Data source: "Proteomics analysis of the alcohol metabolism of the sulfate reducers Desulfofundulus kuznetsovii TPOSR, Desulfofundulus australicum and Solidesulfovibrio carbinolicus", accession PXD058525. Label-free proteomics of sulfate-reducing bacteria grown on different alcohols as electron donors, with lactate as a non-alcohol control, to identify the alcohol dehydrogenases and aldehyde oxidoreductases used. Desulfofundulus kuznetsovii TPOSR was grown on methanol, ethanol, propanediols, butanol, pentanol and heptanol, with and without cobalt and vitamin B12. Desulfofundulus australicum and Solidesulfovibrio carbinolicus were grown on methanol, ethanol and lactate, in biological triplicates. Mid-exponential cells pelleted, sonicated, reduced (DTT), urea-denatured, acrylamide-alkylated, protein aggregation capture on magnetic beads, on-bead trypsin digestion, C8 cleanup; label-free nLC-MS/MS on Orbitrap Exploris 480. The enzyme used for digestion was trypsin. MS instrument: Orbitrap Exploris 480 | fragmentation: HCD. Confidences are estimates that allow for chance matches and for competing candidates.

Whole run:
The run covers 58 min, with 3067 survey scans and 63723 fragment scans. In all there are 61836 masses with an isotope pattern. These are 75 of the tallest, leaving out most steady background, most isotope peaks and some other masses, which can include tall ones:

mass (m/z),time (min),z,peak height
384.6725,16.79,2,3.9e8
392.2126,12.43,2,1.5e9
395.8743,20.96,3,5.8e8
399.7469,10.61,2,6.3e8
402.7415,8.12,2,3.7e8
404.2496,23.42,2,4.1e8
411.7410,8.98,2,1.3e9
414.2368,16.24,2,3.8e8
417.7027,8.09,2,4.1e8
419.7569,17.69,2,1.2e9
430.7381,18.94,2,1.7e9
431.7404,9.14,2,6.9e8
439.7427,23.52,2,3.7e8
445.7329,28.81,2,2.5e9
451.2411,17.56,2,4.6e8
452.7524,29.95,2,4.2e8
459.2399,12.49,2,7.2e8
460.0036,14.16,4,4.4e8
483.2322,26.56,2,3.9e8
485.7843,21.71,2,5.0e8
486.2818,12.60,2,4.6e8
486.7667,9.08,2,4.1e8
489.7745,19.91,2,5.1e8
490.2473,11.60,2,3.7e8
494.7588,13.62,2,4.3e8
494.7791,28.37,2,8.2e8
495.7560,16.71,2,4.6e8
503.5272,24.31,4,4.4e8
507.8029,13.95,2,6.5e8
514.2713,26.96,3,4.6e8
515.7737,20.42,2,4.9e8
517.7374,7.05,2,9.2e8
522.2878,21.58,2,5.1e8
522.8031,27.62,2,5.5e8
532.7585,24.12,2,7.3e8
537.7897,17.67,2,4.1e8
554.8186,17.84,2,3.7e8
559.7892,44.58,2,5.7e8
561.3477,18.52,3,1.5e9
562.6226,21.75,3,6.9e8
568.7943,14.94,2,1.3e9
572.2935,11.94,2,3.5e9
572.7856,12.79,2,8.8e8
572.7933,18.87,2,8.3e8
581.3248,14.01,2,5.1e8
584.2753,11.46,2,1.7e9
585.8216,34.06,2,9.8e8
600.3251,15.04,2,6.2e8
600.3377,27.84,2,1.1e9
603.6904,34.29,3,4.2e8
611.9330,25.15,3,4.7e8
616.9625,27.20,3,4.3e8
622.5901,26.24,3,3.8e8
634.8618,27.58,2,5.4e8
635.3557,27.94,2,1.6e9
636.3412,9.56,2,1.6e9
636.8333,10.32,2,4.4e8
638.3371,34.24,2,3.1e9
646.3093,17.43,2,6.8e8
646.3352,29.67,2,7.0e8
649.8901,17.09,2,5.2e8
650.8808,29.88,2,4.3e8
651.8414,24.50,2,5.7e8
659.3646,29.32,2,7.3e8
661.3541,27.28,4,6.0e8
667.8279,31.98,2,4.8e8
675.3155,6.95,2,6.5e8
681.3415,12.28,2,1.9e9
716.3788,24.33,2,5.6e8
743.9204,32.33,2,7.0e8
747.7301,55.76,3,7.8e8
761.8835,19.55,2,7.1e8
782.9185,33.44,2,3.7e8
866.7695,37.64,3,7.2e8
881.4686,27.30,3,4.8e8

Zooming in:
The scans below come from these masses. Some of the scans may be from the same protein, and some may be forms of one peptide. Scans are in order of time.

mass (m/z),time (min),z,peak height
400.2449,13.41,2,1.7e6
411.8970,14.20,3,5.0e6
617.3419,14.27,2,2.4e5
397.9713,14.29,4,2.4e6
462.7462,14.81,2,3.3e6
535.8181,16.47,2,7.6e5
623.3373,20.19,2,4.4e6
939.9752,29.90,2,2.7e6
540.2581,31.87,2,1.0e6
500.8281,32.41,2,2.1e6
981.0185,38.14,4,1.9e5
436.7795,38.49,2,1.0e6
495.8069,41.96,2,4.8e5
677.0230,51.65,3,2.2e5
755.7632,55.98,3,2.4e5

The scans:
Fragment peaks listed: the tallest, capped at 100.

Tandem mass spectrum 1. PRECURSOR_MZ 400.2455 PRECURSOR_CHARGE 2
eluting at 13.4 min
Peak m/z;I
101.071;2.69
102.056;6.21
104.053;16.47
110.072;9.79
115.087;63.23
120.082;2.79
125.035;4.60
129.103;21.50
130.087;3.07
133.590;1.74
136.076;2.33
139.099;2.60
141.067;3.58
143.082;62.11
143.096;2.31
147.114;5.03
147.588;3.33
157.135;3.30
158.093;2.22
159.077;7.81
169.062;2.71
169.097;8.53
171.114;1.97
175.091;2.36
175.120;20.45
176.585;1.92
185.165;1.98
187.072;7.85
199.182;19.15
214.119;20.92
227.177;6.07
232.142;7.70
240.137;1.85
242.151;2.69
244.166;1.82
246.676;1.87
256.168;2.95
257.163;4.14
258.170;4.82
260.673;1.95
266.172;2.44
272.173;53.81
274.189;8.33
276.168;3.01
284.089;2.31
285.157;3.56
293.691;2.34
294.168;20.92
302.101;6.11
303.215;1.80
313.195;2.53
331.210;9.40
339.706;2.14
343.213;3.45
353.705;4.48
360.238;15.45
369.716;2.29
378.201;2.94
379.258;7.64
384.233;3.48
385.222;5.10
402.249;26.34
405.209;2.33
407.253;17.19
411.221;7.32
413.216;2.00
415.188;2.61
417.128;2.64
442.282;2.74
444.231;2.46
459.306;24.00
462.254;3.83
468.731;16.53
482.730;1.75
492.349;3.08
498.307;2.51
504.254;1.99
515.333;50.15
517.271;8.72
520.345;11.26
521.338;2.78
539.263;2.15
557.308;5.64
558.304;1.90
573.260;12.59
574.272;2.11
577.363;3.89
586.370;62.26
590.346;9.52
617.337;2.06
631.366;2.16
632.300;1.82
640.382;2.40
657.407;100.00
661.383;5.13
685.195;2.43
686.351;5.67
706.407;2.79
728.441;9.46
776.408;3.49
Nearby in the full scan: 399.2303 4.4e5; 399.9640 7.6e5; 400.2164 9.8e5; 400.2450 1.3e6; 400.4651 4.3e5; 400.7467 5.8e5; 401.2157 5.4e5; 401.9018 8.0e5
Identified fragments: 101.071 imm Q; 115.087 a2; 143.082 b2; 158.093 y1-NH3; 175.120 y1; 214.119 b3; 242.151 LQ internal; 256.168 AAL internal; 257.163 y2-NH3; 258.170 y4++; 274.189 y2; 285.157 b4; 293.691 y5++; 385.222 y3-NH3; 402.249 y3; 498.307 y4-NH3; 515.333 y4; 586.370 y5; 640.382 y6-NH3; 657.407 y6; 728.441 y7
Hits:
1. AAAALQVR 0.99
Likely co-fragmented peptide: RHILGEDDAMVGRK (4+, m/z 399.96): 147.114 y1; 294.168 b2; 303.215 y2; 360.238 y3; 407.253 b3; 459.306 y4; 577.363 b5; 590.346 y5; 661.383 y6; 706.407 b6; 776.408 y7

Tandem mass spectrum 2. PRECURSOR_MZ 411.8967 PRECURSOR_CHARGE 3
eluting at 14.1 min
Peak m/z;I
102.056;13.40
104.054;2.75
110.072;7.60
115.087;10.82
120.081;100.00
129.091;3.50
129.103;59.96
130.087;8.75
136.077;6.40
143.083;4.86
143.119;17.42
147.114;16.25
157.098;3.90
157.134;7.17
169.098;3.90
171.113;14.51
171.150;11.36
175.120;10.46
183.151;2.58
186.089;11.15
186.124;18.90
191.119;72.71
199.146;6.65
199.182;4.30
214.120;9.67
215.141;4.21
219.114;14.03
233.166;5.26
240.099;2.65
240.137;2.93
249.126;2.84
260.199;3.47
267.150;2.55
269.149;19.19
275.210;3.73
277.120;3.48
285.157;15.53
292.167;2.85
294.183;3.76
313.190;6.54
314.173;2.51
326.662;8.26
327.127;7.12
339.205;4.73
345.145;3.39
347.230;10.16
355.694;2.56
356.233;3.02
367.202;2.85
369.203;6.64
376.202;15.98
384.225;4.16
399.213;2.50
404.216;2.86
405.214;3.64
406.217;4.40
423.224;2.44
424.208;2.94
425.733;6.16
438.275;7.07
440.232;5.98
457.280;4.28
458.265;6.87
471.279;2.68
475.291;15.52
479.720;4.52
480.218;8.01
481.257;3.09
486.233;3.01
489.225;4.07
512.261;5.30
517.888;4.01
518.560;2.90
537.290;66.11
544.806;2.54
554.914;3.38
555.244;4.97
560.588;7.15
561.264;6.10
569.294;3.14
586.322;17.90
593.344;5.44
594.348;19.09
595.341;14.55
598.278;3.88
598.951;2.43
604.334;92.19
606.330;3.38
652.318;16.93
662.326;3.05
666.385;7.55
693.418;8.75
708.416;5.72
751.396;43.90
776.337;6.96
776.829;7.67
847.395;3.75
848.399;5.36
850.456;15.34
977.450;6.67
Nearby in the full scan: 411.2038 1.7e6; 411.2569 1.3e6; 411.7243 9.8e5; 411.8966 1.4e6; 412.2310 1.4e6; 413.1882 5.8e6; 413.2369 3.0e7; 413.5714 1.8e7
Identified fragments: 110.072 imm H; 143.119 a2; 171.113 b2; 175.120 y1; 267.150 b3-H2O; 269.149 y5++; 285.157 b3; 313.190 NVV internal; 314.173 VVD internal; 326.662 y6++; 356.233 a4; 367.202 b4-NH3; 369.203 y3; 376.202 y7++; 384.225 b4; 406.217 parent-NH3+++; 425.733 y8++; 440.232 y4; 537.290 y5; 652.318 y6; 751.396 y7; 850.456 y8
Hits:
1. VANVVVDPAHGR 0.99

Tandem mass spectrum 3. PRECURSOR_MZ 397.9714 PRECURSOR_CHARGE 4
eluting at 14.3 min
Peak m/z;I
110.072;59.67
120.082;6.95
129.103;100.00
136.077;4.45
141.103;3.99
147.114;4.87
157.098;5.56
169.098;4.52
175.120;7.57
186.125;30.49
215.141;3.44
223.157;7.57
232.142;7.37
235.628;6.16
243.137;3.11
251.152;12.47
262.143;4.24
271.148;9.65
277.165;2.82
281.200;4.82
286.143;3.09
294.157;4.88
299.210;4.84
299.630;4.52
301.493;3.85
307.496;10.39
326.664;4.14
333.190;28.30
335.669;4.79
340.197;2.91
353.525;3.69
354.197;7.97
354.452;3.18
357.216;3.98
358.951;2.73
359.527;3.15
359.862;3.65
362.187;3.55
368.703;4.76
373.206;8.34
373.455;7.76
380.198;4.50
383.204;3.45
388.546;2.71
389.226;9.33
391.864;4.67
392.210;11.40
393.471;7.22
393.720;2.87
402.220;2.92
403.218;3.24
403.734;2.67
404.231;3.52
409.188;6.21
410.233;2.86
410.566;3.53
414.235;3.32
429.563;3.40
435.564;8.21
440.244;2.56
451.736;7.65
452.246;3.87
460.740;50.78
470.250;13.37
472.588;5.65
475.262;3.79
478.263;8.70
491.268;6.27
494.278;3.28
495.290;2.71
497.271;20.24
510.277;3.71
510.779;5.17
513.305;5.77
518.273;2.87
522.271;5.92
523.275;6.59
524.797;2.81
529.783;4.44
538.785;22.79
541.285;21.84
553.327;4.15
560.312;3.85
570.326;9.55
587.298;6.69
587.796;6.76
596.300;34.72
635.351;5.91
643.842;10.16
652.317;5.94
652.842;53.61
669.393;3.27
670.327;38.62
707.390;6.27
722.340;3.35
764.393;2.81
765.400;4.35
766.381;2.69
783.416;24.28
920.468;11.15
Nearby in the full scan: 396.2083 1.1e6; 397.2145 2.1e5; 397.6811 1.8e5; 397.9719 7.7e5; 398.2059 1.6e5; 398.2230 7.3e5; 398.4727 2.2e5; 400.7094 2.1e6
Identified fragments: 110.072 imm H; 129.103 a2; 157.098 b2; 175.120 y1; 186.125 GK internal; 215.141 LE-CO internal; 223.157 HL-CO internal; 232.142 y2; 235.628 y4++; 243.137 LE internal; 251.152 HL internal; 262.143 y5-H2O++; 271.148 y5++; 286.143 LDG internal; 294.157 GVH internal; 299.210 GKL internal; 307.496 y8+++; 326.664 y6-H2O++; 333.190 y3; 335.669 y6++; 357.216 KLD internal; 358.951 y13++++; 359.527 y10+++; 359.862 y10+++ isotope; 373.206 y14++++; 373.455 y14++++ isotope; 383.204 y7-H2O++; 392.210 y7++; 393.471 parent-H2O++++; 393.720 parent-NH3++++; 403.734 b8++; 409.188 DGVH internal; 414.235 GKLD internal; 435.564 y12+++; 451.736 y8-H2O++; 460.740 y8++; 470.250 y4; 478.263 y13+++; 495.290 b5-H2O; 497.271 y14+++; 510.277 y9++; 513.305 b5; 523.275 y5-H2O; 524.797 b10++; 529.783 y10-H2O++; 538.785 y10++; 541.285 y5; 560.312 b11++; 570.326 b6; 587.298 y11-H2O++; 587.796 y11-H2O++ isotope; 596.300 y11++; 643.842 y12-H2O++; 652.317 y6-H2O; 652.842 y12++; 669.393 b7; 670.327 y6; 765.400 y7-H2O; 766.381 y7-NH3; 783.416 y7; 920.468 y8
Hits:
1. VGKLDGVHLEAHTGR 0.99

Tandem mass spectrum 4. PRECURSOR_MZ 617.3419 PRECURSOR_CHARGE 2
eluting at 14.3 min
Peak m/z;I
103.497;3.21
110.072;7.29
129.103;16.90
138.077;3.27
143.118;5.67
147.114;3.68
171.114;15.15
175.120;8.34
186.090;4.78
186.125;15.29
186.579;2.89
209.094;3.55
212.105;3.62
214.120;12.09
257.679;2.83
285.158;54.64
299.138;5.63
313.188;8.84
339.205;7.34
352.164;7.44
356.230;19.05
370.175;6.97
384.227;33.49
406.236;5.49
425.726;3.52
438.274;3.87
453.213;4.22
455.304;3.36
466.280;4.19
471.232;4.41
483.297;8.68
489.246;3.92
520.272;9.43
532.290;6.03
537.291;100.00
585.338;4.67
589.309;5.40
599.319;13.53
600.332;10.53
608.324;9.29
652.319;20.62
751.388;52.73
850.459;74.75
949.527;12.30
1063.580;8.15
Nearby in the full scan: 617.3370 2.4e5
The same neutral mass as scan 2, in a different charge state and at about the same time. Recurring here: scan 2's b2, b3, b4, y1, y5, y6, y7 and y8.
Identified fragments: 110.072 imm H; 143.118 a2; 171.114 b2; 175.120 y1; 186.090 AN internal; 186.125 NV-CO internal; 214.120 NV internal; 285.158 b3; 313.188 NVV internal; 356.230 a4; 384.227 b4; 455.304 a5; 483.297 b5; 520.272 y5-NH3; 532.290 y10++; 537.291 y5; 652.319 y6; 751.388 y7; 850.459 y8; 949.527 y9; 1063.580 y10
Hits:
1. VANVVVDPAHGR 0.99

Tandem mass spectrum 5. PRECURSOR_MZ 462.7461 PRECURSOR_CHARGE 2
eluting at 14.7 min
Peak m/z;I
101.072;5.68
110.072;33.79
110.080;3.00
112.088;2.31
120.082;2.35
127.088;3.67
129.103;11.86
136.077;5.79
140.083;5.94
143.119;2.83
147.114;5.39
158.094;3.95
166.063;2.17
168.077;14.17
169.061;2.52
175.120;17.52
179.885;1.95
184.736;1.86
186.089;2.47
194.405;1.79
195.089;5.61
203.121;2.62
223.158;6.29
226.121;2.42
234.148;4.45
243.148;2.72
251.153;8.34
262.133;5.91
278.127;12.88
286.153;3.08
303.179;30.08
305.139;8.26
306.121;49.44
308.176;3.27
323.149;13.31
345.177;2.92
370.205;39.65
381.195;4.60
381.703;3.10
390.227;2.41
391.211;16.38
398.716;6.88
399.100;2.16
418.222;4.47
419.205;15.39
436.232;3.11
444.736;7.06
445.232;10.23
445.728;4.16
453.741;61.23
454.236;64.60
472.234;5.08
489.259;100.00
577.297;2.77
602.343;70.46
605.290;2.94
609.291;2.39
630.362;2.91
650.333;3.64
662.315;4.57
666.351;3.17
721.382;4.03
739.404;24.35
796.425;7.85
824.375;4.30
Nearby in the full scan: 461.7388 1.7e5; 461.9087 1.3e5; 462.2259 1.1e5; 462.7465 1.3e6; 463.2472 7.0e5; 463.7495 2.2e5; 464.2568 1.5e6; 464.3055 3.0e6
Identified fragments: 101.072 a1; 110.072 imm H; 112.088 imm R-NH3; 158.094 a2; 168.077 b2-H2O; 169.061 b2-NH3; 175.120 y1; 186.089 b2; 195.089 GH internal; 223.158 HL-CO internal; 251.153 HL internal; 286.153 y3-NH3; 303.179 y3; 305.139 b3-H2O; 306.121 b3-NH3; 308.176 GHL internal; 323.149 b3; 370.205 y6++; 398.716 y7++; 418.222 b4-H2O; 419.205 b4-NH3; 436.232 b4; 453.741 parent-H2O++; 454.236 parent-NH3++; 472.234 y4-NH3; 489.259 y4; 602.343 y5; 605.290 b5-NH3; 739.404 y6; 796.425 y7
Hits:
1. QGHLWGAR 0.99

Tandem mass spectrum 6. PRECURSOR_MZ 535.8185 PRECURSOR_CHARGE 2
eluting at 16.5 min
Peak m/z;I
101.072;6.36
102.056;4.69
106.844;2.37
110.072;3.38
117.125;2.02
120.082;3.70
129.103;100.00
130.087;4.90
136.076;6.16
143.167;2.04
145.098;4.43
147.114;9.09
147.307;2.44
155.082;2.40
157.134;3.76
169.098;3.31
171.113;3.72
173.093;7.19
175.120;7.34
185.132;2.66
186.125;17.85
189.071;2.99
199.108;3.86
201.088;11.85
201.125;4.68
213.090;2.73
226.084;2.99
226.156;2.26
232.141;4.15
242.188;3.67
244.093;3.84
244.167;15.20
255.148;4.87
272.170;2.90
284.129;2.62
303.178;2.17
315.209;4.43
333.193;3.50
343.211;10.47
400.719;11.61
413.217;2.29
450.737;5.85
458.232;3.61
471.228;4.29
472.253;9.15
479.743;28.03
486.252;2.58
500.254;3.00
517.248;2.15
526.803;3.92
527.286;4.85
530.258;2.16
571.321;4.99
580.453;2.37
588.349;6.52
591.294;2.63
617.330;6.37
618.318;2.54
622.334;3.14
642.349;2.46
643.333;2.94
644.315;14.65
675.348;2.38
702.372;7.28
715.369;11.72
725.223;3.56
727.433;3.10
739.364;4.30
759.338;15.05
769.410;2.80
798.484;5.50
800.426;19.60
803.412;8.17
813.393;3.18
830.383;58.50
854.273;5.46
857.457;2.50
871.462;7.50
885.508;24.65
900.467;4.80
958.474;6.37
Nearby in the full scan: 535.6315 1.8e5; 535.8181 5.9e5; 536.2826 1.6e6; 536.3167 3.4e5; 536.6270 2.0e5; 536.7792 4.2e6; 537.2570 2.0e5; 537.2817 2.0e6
Identified fragments: 129.103 y1-H2O; 130.087 y1-NH3; 147.114 y1; 169.098 b2-NH3; 186.125 b2; 226.156 y2-H2O; 244.167 y2; 255.148 b3-H2O; 315.209 y3; 526.803 parent-H2O++; 530.258 b6; 643.333 b7; 727.433 y7; 798.484 y8; 885.508 y9
Hits:
1. GKSAADLLAPK 0.99

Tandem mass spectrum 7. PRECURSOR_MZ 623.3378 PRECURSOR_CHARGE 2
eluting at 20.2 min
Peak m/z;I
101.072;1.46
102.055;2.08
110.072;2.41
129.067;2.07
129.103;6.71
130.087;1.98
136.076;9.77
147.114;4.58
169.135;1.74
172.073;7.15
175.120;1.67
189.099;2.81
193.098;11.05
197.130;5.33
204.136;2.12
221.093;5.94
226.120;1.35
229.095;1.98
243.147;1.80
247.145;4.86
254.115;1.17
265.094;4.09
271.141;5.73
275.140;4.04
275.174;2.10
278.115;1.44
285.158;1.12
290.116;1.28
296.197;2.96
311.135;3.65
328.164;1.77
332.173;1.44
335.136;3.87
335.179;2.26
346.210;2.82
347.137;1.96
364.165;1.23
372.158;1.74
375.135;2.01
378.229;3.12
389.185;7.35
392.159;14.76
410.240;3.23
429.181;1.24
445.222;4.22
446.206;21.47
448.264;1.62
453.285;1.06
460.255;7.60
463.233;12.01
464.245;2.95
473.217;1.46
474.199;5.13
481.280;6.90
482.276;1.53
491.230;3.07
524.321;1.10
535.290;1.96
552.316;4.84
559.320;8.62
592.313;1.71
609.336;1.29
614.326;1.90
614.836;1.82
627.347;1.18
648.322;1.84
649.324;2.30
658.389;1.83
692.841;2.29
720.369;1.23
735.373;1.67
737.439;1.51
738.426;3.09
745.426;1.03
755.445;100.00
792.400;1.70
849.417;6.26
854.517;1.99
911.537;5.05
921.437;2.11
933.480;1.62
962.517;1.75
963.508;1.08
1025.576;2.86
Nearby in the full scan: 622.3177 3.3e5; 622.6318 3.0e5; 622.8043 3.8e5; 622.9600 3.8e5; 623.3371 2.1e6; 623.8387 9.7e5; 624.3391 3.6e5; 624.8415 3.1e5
Identified fragments: 101.072 AG-CO internal; 129.067 AG internal; 129.103 y1-H2O; 130.087 y1-NH3; 136.076 imm Y; 147.114 y1; 169.135 VP-CO internal; 172.073 NG internal; 193.098 a2; 197.130 VP internal; 204.136 y2; 221.093 b2; 271.141 NGV internal; 275.174 y3; 278.115 YN internal; 285.158 VNA internal; 296.197 VPV internal; 335.136 b3; 346.210 y4; 364.165 a4; 375.135 b4-NH3; 378.229 y8++; 392.159 b4; 410.240 PVVN internal; 460.255 y5; 463.233 a5; 473.217 b5-H2O; 474.199 b5-NH3; 481.280 PVVNA internal; 491.230 b5; 552.316 PVVNAA internal; 559.320 y6; 614.326 parent-H2O++; 658.389 y7; 738.426 y8-NH3; 755.445 y8; 854.517 y9; 911.537 y10; 1025.576 y11
Hits:
1. GYNGVPVVNAAGK 0.99

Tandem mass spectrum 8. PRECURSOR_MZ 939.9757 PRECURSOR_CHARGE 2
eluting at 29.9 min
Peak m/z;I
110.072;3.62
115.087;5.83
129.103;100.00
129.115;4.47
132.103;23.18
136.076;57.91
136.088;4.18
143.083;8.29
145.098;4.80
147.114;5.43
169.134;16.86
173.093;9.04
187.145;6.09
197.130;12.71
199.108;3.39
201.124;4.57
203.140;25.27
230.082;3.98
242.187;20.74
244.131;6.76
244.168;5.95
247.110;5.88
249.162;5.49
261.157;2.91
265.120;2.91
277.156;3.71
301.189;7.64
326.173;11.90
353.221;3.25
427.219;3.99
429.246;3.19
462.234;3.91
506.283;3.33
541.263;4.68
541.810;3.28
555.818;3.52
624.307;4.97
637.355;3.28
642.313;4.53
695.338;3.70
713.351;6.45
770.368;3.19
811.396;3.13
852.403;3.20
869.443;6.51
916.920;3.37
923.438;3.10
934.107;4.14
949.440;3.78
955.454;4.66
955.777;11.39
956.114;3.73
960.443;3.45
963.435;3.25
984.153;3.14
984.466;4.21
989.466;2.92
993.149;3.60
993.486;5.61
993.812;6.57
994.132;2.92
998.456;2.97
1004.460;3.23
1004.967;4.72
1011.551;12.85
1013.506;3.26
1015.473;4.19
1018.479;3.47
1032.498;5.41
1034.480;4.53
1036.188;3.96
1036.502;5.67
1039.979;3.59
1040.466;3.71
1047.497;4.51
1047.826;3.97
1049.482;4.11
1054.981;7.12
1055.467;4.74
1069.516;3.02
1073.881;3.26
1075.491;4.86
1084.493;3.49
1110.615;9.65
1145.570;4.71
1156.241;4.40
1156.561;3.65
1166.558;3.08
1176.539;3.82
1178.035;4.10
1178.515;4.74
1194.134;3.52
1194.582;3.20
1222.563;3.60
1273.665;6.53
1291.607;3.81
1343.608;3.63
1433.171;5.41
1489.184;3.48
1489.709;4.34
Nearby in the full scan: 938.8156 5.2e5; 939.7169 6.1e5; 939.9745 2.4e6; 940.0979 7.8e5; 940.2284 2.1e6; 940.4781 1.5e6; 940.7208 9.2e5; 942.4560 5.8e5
Identified fragments: nothing assigned
Hits: unassigned

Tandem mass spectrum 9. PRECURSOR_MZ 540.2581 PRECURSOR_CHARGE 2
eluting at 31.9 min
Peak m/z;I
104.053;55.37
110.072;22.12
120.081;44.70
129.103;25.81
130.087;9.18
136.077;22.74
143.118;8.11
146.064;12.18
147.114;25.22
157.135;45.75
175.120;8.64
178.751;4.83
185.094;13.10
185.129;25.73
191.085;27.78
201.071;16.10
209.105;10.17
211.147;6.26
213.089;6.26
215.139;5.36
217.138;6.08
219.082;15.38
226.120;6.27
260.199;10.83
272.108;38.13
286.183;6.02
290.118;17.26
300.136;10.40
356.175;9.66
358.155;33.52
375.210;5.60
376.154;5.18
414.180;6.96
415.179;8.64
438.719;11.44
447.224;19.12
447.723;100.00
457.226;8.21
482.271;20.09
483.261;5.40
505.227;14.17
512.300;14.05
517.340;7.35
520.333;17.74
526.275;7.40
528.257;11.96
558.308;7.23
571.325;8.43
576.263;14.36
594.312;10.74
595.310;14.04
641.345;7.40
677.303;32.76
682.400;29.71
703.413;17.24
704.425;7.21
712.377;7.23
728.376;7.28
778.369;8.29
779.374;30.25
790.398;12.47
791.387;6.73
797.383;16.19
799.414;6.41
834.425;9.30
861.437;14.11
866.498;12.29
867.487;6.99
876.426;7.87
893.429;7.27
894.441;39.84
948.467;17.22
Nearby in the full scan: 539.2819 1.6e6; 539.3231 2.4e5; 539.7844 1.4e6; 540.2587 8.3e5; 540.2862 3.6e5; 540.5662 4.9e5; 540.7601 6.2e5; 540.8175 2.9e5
Identified fragments: 104.053 imm M; 110.072 imm H; 120.081 imm F; 191.085 a2; 201.071 b2-H2O; 219.082 b2; 272.108 b3-H2O; 290.118 b3; 356.175 AFH internal; 358.155 y3; 457.226 TAFH internal; 505.227 y4; 576.263 y5; 790.398 y7; 861.437 y8; 948.467 y9
Hits:
1. MSALTAFHAM 0.99

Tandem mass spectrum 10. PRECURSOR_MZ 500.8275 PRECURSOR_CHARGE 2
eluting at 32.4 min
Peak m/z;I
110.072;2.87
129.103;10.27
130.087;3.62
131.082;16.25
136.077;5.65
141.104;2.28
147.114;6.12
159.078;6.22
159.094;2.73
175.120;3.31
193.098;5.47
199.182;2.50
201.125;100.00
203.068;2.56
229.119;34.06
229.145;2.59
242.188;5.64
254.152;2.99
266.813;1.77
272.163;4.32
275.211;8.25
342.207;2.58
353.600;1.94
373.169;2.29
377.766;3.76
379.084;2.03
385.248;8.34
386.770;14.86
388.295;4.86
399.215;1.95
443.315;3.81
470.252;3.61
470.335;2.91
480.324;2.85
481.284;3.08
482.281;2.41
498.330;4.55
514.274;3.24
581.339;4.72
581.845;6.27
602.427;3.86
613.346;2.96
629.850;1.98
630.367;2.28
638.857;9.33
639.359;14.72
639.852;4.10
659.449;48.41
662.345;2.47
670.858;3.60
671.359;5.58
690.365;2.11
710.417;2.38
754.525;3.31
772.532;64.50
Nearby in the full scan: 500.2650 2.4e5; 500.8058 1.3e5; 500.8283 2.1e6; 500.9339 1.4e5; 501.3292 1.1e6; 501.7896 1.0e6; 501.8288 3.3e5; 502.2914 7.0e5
Identified fragments: 129.103 y1-H2O; 130.087 y1-NH3; 131.082 GT-CO internal; 147.114 y1; 159.078 GT internal; 201.125 a2; 229.119 b2; 242.188 LK internal; 254.152 LGT-H2O internal; 272.163 LGT internal; 275.211 y2; 342.207 b3; 377.766 y7-H2O++; 385.248 ILGT internal; 386.770 y7++; 388.295 y3; 443.315 y8++; 602.427 y5; 659.449 y6; 754.525 y7-H2O; 772.532 y7
Hits:
1. DILGTLLKK 0.99

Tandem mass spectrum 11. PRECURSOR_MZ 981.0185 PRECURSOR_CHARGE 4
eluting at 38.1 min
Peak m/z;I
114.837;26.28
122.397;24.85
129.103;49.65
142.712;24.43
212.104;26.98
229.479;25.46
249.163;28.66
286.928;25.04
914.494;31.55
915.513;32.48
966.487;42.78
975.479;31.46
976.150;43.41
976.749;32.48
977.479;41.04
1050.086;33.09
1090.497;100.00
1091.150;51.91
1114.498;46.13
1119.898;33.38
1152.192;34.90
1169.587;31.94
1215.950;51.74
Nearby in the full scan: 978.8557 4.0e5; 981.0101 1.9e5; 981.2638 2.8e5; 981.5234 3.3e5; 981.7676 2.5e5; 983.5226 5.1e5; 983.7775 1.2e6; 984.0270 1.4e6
Identified fragments: nothing assigned
Hits: no peptide assigned

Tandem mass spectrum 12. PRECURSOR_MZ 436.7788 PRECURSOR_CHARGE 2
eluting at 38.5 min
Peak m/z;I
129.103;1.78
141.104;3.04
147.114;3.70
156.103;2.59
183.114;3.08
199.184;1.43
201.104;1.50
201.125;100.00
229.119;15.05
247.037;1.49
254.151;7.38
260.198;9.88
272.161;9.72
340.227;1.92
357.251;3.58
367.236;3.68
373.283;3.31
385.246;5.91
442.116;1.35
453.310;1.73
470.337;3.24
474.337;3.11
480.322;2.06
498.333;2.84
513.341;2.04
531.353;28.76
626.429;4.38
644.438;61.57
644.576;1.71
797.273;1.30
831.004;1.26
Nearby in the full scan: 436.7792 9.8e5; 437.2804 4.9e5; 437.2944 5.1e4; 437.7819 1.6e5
Compared with scan 10, this peptide measures about 128.10 Da lighter. Recurring here: scan 10's b2 and y1. Shifted by that mass: scan 10's y3 to 260.198 (y2 here), y6 to 531.353 (y5 here), y7 to 644.438 (y6 here).
Identified fragments: 129.103 y1-H2O; 147.114 y1; 201.125 a2; 229.119 b2; 254.151 LGT-H2O internal; 260.198 y2; 272.161 LGT internal; 373.283 y3; 385.246 ILGT internal; 513.341 y5-H2O; 531.353 y5; 626.429 y6-H2O; 644.438 y6
Hits:
1. DILGTLLK 0.99

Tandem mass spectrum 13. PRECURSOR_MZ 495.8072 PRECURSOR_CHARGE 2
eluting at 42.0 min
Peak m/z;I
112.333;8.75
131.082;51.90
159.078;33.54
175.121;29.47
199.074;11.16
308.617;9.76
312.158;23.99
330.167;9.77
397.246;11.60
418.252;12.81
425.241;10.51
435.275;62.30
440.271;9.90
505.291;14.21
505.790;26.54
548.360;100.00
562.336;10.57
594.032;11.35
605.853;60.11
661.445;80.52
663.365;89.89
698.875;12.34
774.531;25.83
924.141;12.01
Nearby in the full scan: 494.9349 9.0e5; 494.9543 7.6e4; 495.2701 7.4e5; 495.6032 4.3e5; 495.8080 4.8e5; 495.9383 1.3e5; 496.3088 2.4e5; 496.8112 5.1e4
Identified fragments: 175.121 y1; 199.074 b2-H2O; 312.158 b3-H2O; 330.167 b3; 418.252 y3-NH3; 425.241 b4-H2O; 435.275 y3; 548.360 y4; 661.445 y5; 774.531 y6
Hits:
1. ESILLFLR 0.95
2. ESIILFLR 0.05

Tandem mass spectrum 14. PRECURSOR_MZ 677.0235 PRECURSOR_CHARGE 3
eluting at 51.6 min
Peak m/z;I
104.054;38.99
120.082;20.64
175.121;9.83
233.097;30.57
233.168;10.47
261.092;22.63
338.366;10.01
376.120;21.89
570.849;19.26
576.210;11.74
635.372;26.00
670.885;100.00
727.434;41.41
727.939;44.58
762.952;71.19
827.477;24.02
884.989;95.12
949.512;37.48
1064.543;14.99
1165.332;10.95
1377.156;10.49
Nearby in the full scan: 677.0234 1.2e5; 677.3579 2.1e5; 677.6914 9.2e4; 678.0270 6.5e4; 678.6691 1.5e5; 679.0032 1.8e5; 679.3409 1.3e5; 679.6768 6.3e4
Identified fragments: 104.054 imm M; 175.121 y1; 233.097 a2; 261.092 b2; 376.120 b3; 570.849 y11++; 635.372 y12++; 670.885 y13++; 727.434 y14++; 727.939 y14++ isotope; 762.952 y15++; 827.477 y16++; 884.989 y17++; 949.512 y18++
Hits:
1. MEDEALAEGIEAAAALLRR 0.99

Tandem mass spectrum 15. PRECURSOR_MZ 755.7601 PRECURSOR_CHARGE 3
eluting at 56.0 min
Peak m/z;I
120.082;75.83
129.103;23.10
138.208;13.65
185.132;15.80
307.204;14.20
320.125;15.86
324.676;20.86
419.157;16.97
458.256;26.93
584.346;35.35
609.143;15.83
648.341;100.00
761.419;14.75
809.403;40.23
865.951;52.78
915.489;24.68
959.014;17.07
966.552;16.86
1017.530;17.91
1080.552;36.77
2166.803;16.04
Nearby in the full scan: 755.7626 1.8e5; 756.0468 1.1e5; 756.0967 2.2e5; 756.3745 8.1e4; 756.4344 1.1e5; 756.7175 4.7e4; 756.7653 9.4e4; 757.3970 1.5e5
Identified fragments: 120.082 imm F; 129.103 y1-H2O; 320.125 DGF internal; 324.676 y6++; 648.341 y6; 761.419 y7; 1080.552 y10
Hits:
1. KLSLPSVFSLLDGFIPLGSM[Oxidation]K 0.60
2. something unlisted 0.40

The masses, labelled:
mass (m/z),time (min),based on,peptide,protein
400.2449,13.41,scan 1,AAAALQVR,Flagellar protein FliL (A0A4P6HHM1)
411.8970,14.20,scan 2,VANVVVDPAHGR,PRC-barrel domain-containing protein (A0A4P6HFT0)
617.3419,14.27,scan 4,VANVVVDPAHGR,PRC-barrel domain-containing protein (A0A4P6HFT0)
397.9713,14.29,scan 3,VGKLDGVHLEAHTGR,PRC-barrel domain-containing protein (A0A4P6HFT0)
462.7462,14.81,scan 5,QGHLWGAR,PRC-barrel domain-containing protein (A0A4P6HFT0)
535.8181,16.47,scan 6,GKSAADLLAPK,Flagellar protein FliL (A0A4P6HHM1)
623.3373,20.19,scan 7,GYNGVPVVNAAGK,CBS domain-containing protein (A0A4P6HKP3)
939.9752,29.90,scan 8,unassigned,-
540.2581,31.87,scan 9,MSALTAFHAM,CBS domain-containing protein (A0A4P6HKP3)
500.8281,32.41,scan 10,DILGTLLKK,CBS domain-containing protein (A0A4P6HKP3)
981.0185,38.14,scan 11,unassigned,-
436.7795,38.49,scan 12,DILGTLLK,CBS domain-containing protein (A0A4P6HKP3)
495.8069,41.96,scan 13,ESILLFLR,Flagellar protein FliL (A0A4P6HHM1)
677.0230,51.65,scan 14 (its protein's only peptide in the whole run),MEDEALAEGIEAAAALLRR,protein acetyllysine N-acetyltransferase (A0A4P6HM57) (rests on one peptide)
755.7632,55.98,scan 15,KLSLPSVFSLLDGFIPLGSM[Oxidation]K (uncertain),"CBS domain-containing protein (A0A4P6HKP3), if the peptide is right"

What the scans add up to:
- Scans 1, 6 and 13: 3 peptides of Flagellar protein FliL (C3Y92_04935, A0A4P6HHM1, Solidesulfovibrio carbinolicus). These scans cover residues 70-96 of its 133 residues.
- Scans 2, 3, 4 and 5: 3 peptides of PRC-barrel domain-containing protein (C3Y92_00495, A0A4P6HFT0, Solidesulfovibrio carbinolicus). These scans cover residues 24-35, 137-151 and 159-166 of its 198 residues.
- Scans 7, 9, 10 and 12: 4 peptides of CBS domain-containing protein (C3Y92_08170, A0A4P6HKP3, Solidesulfovibrio carbinolicus). These scans cover residues 32-44, 89-98 and 142-150 of its 150 residues. Scan 15 may belong here too.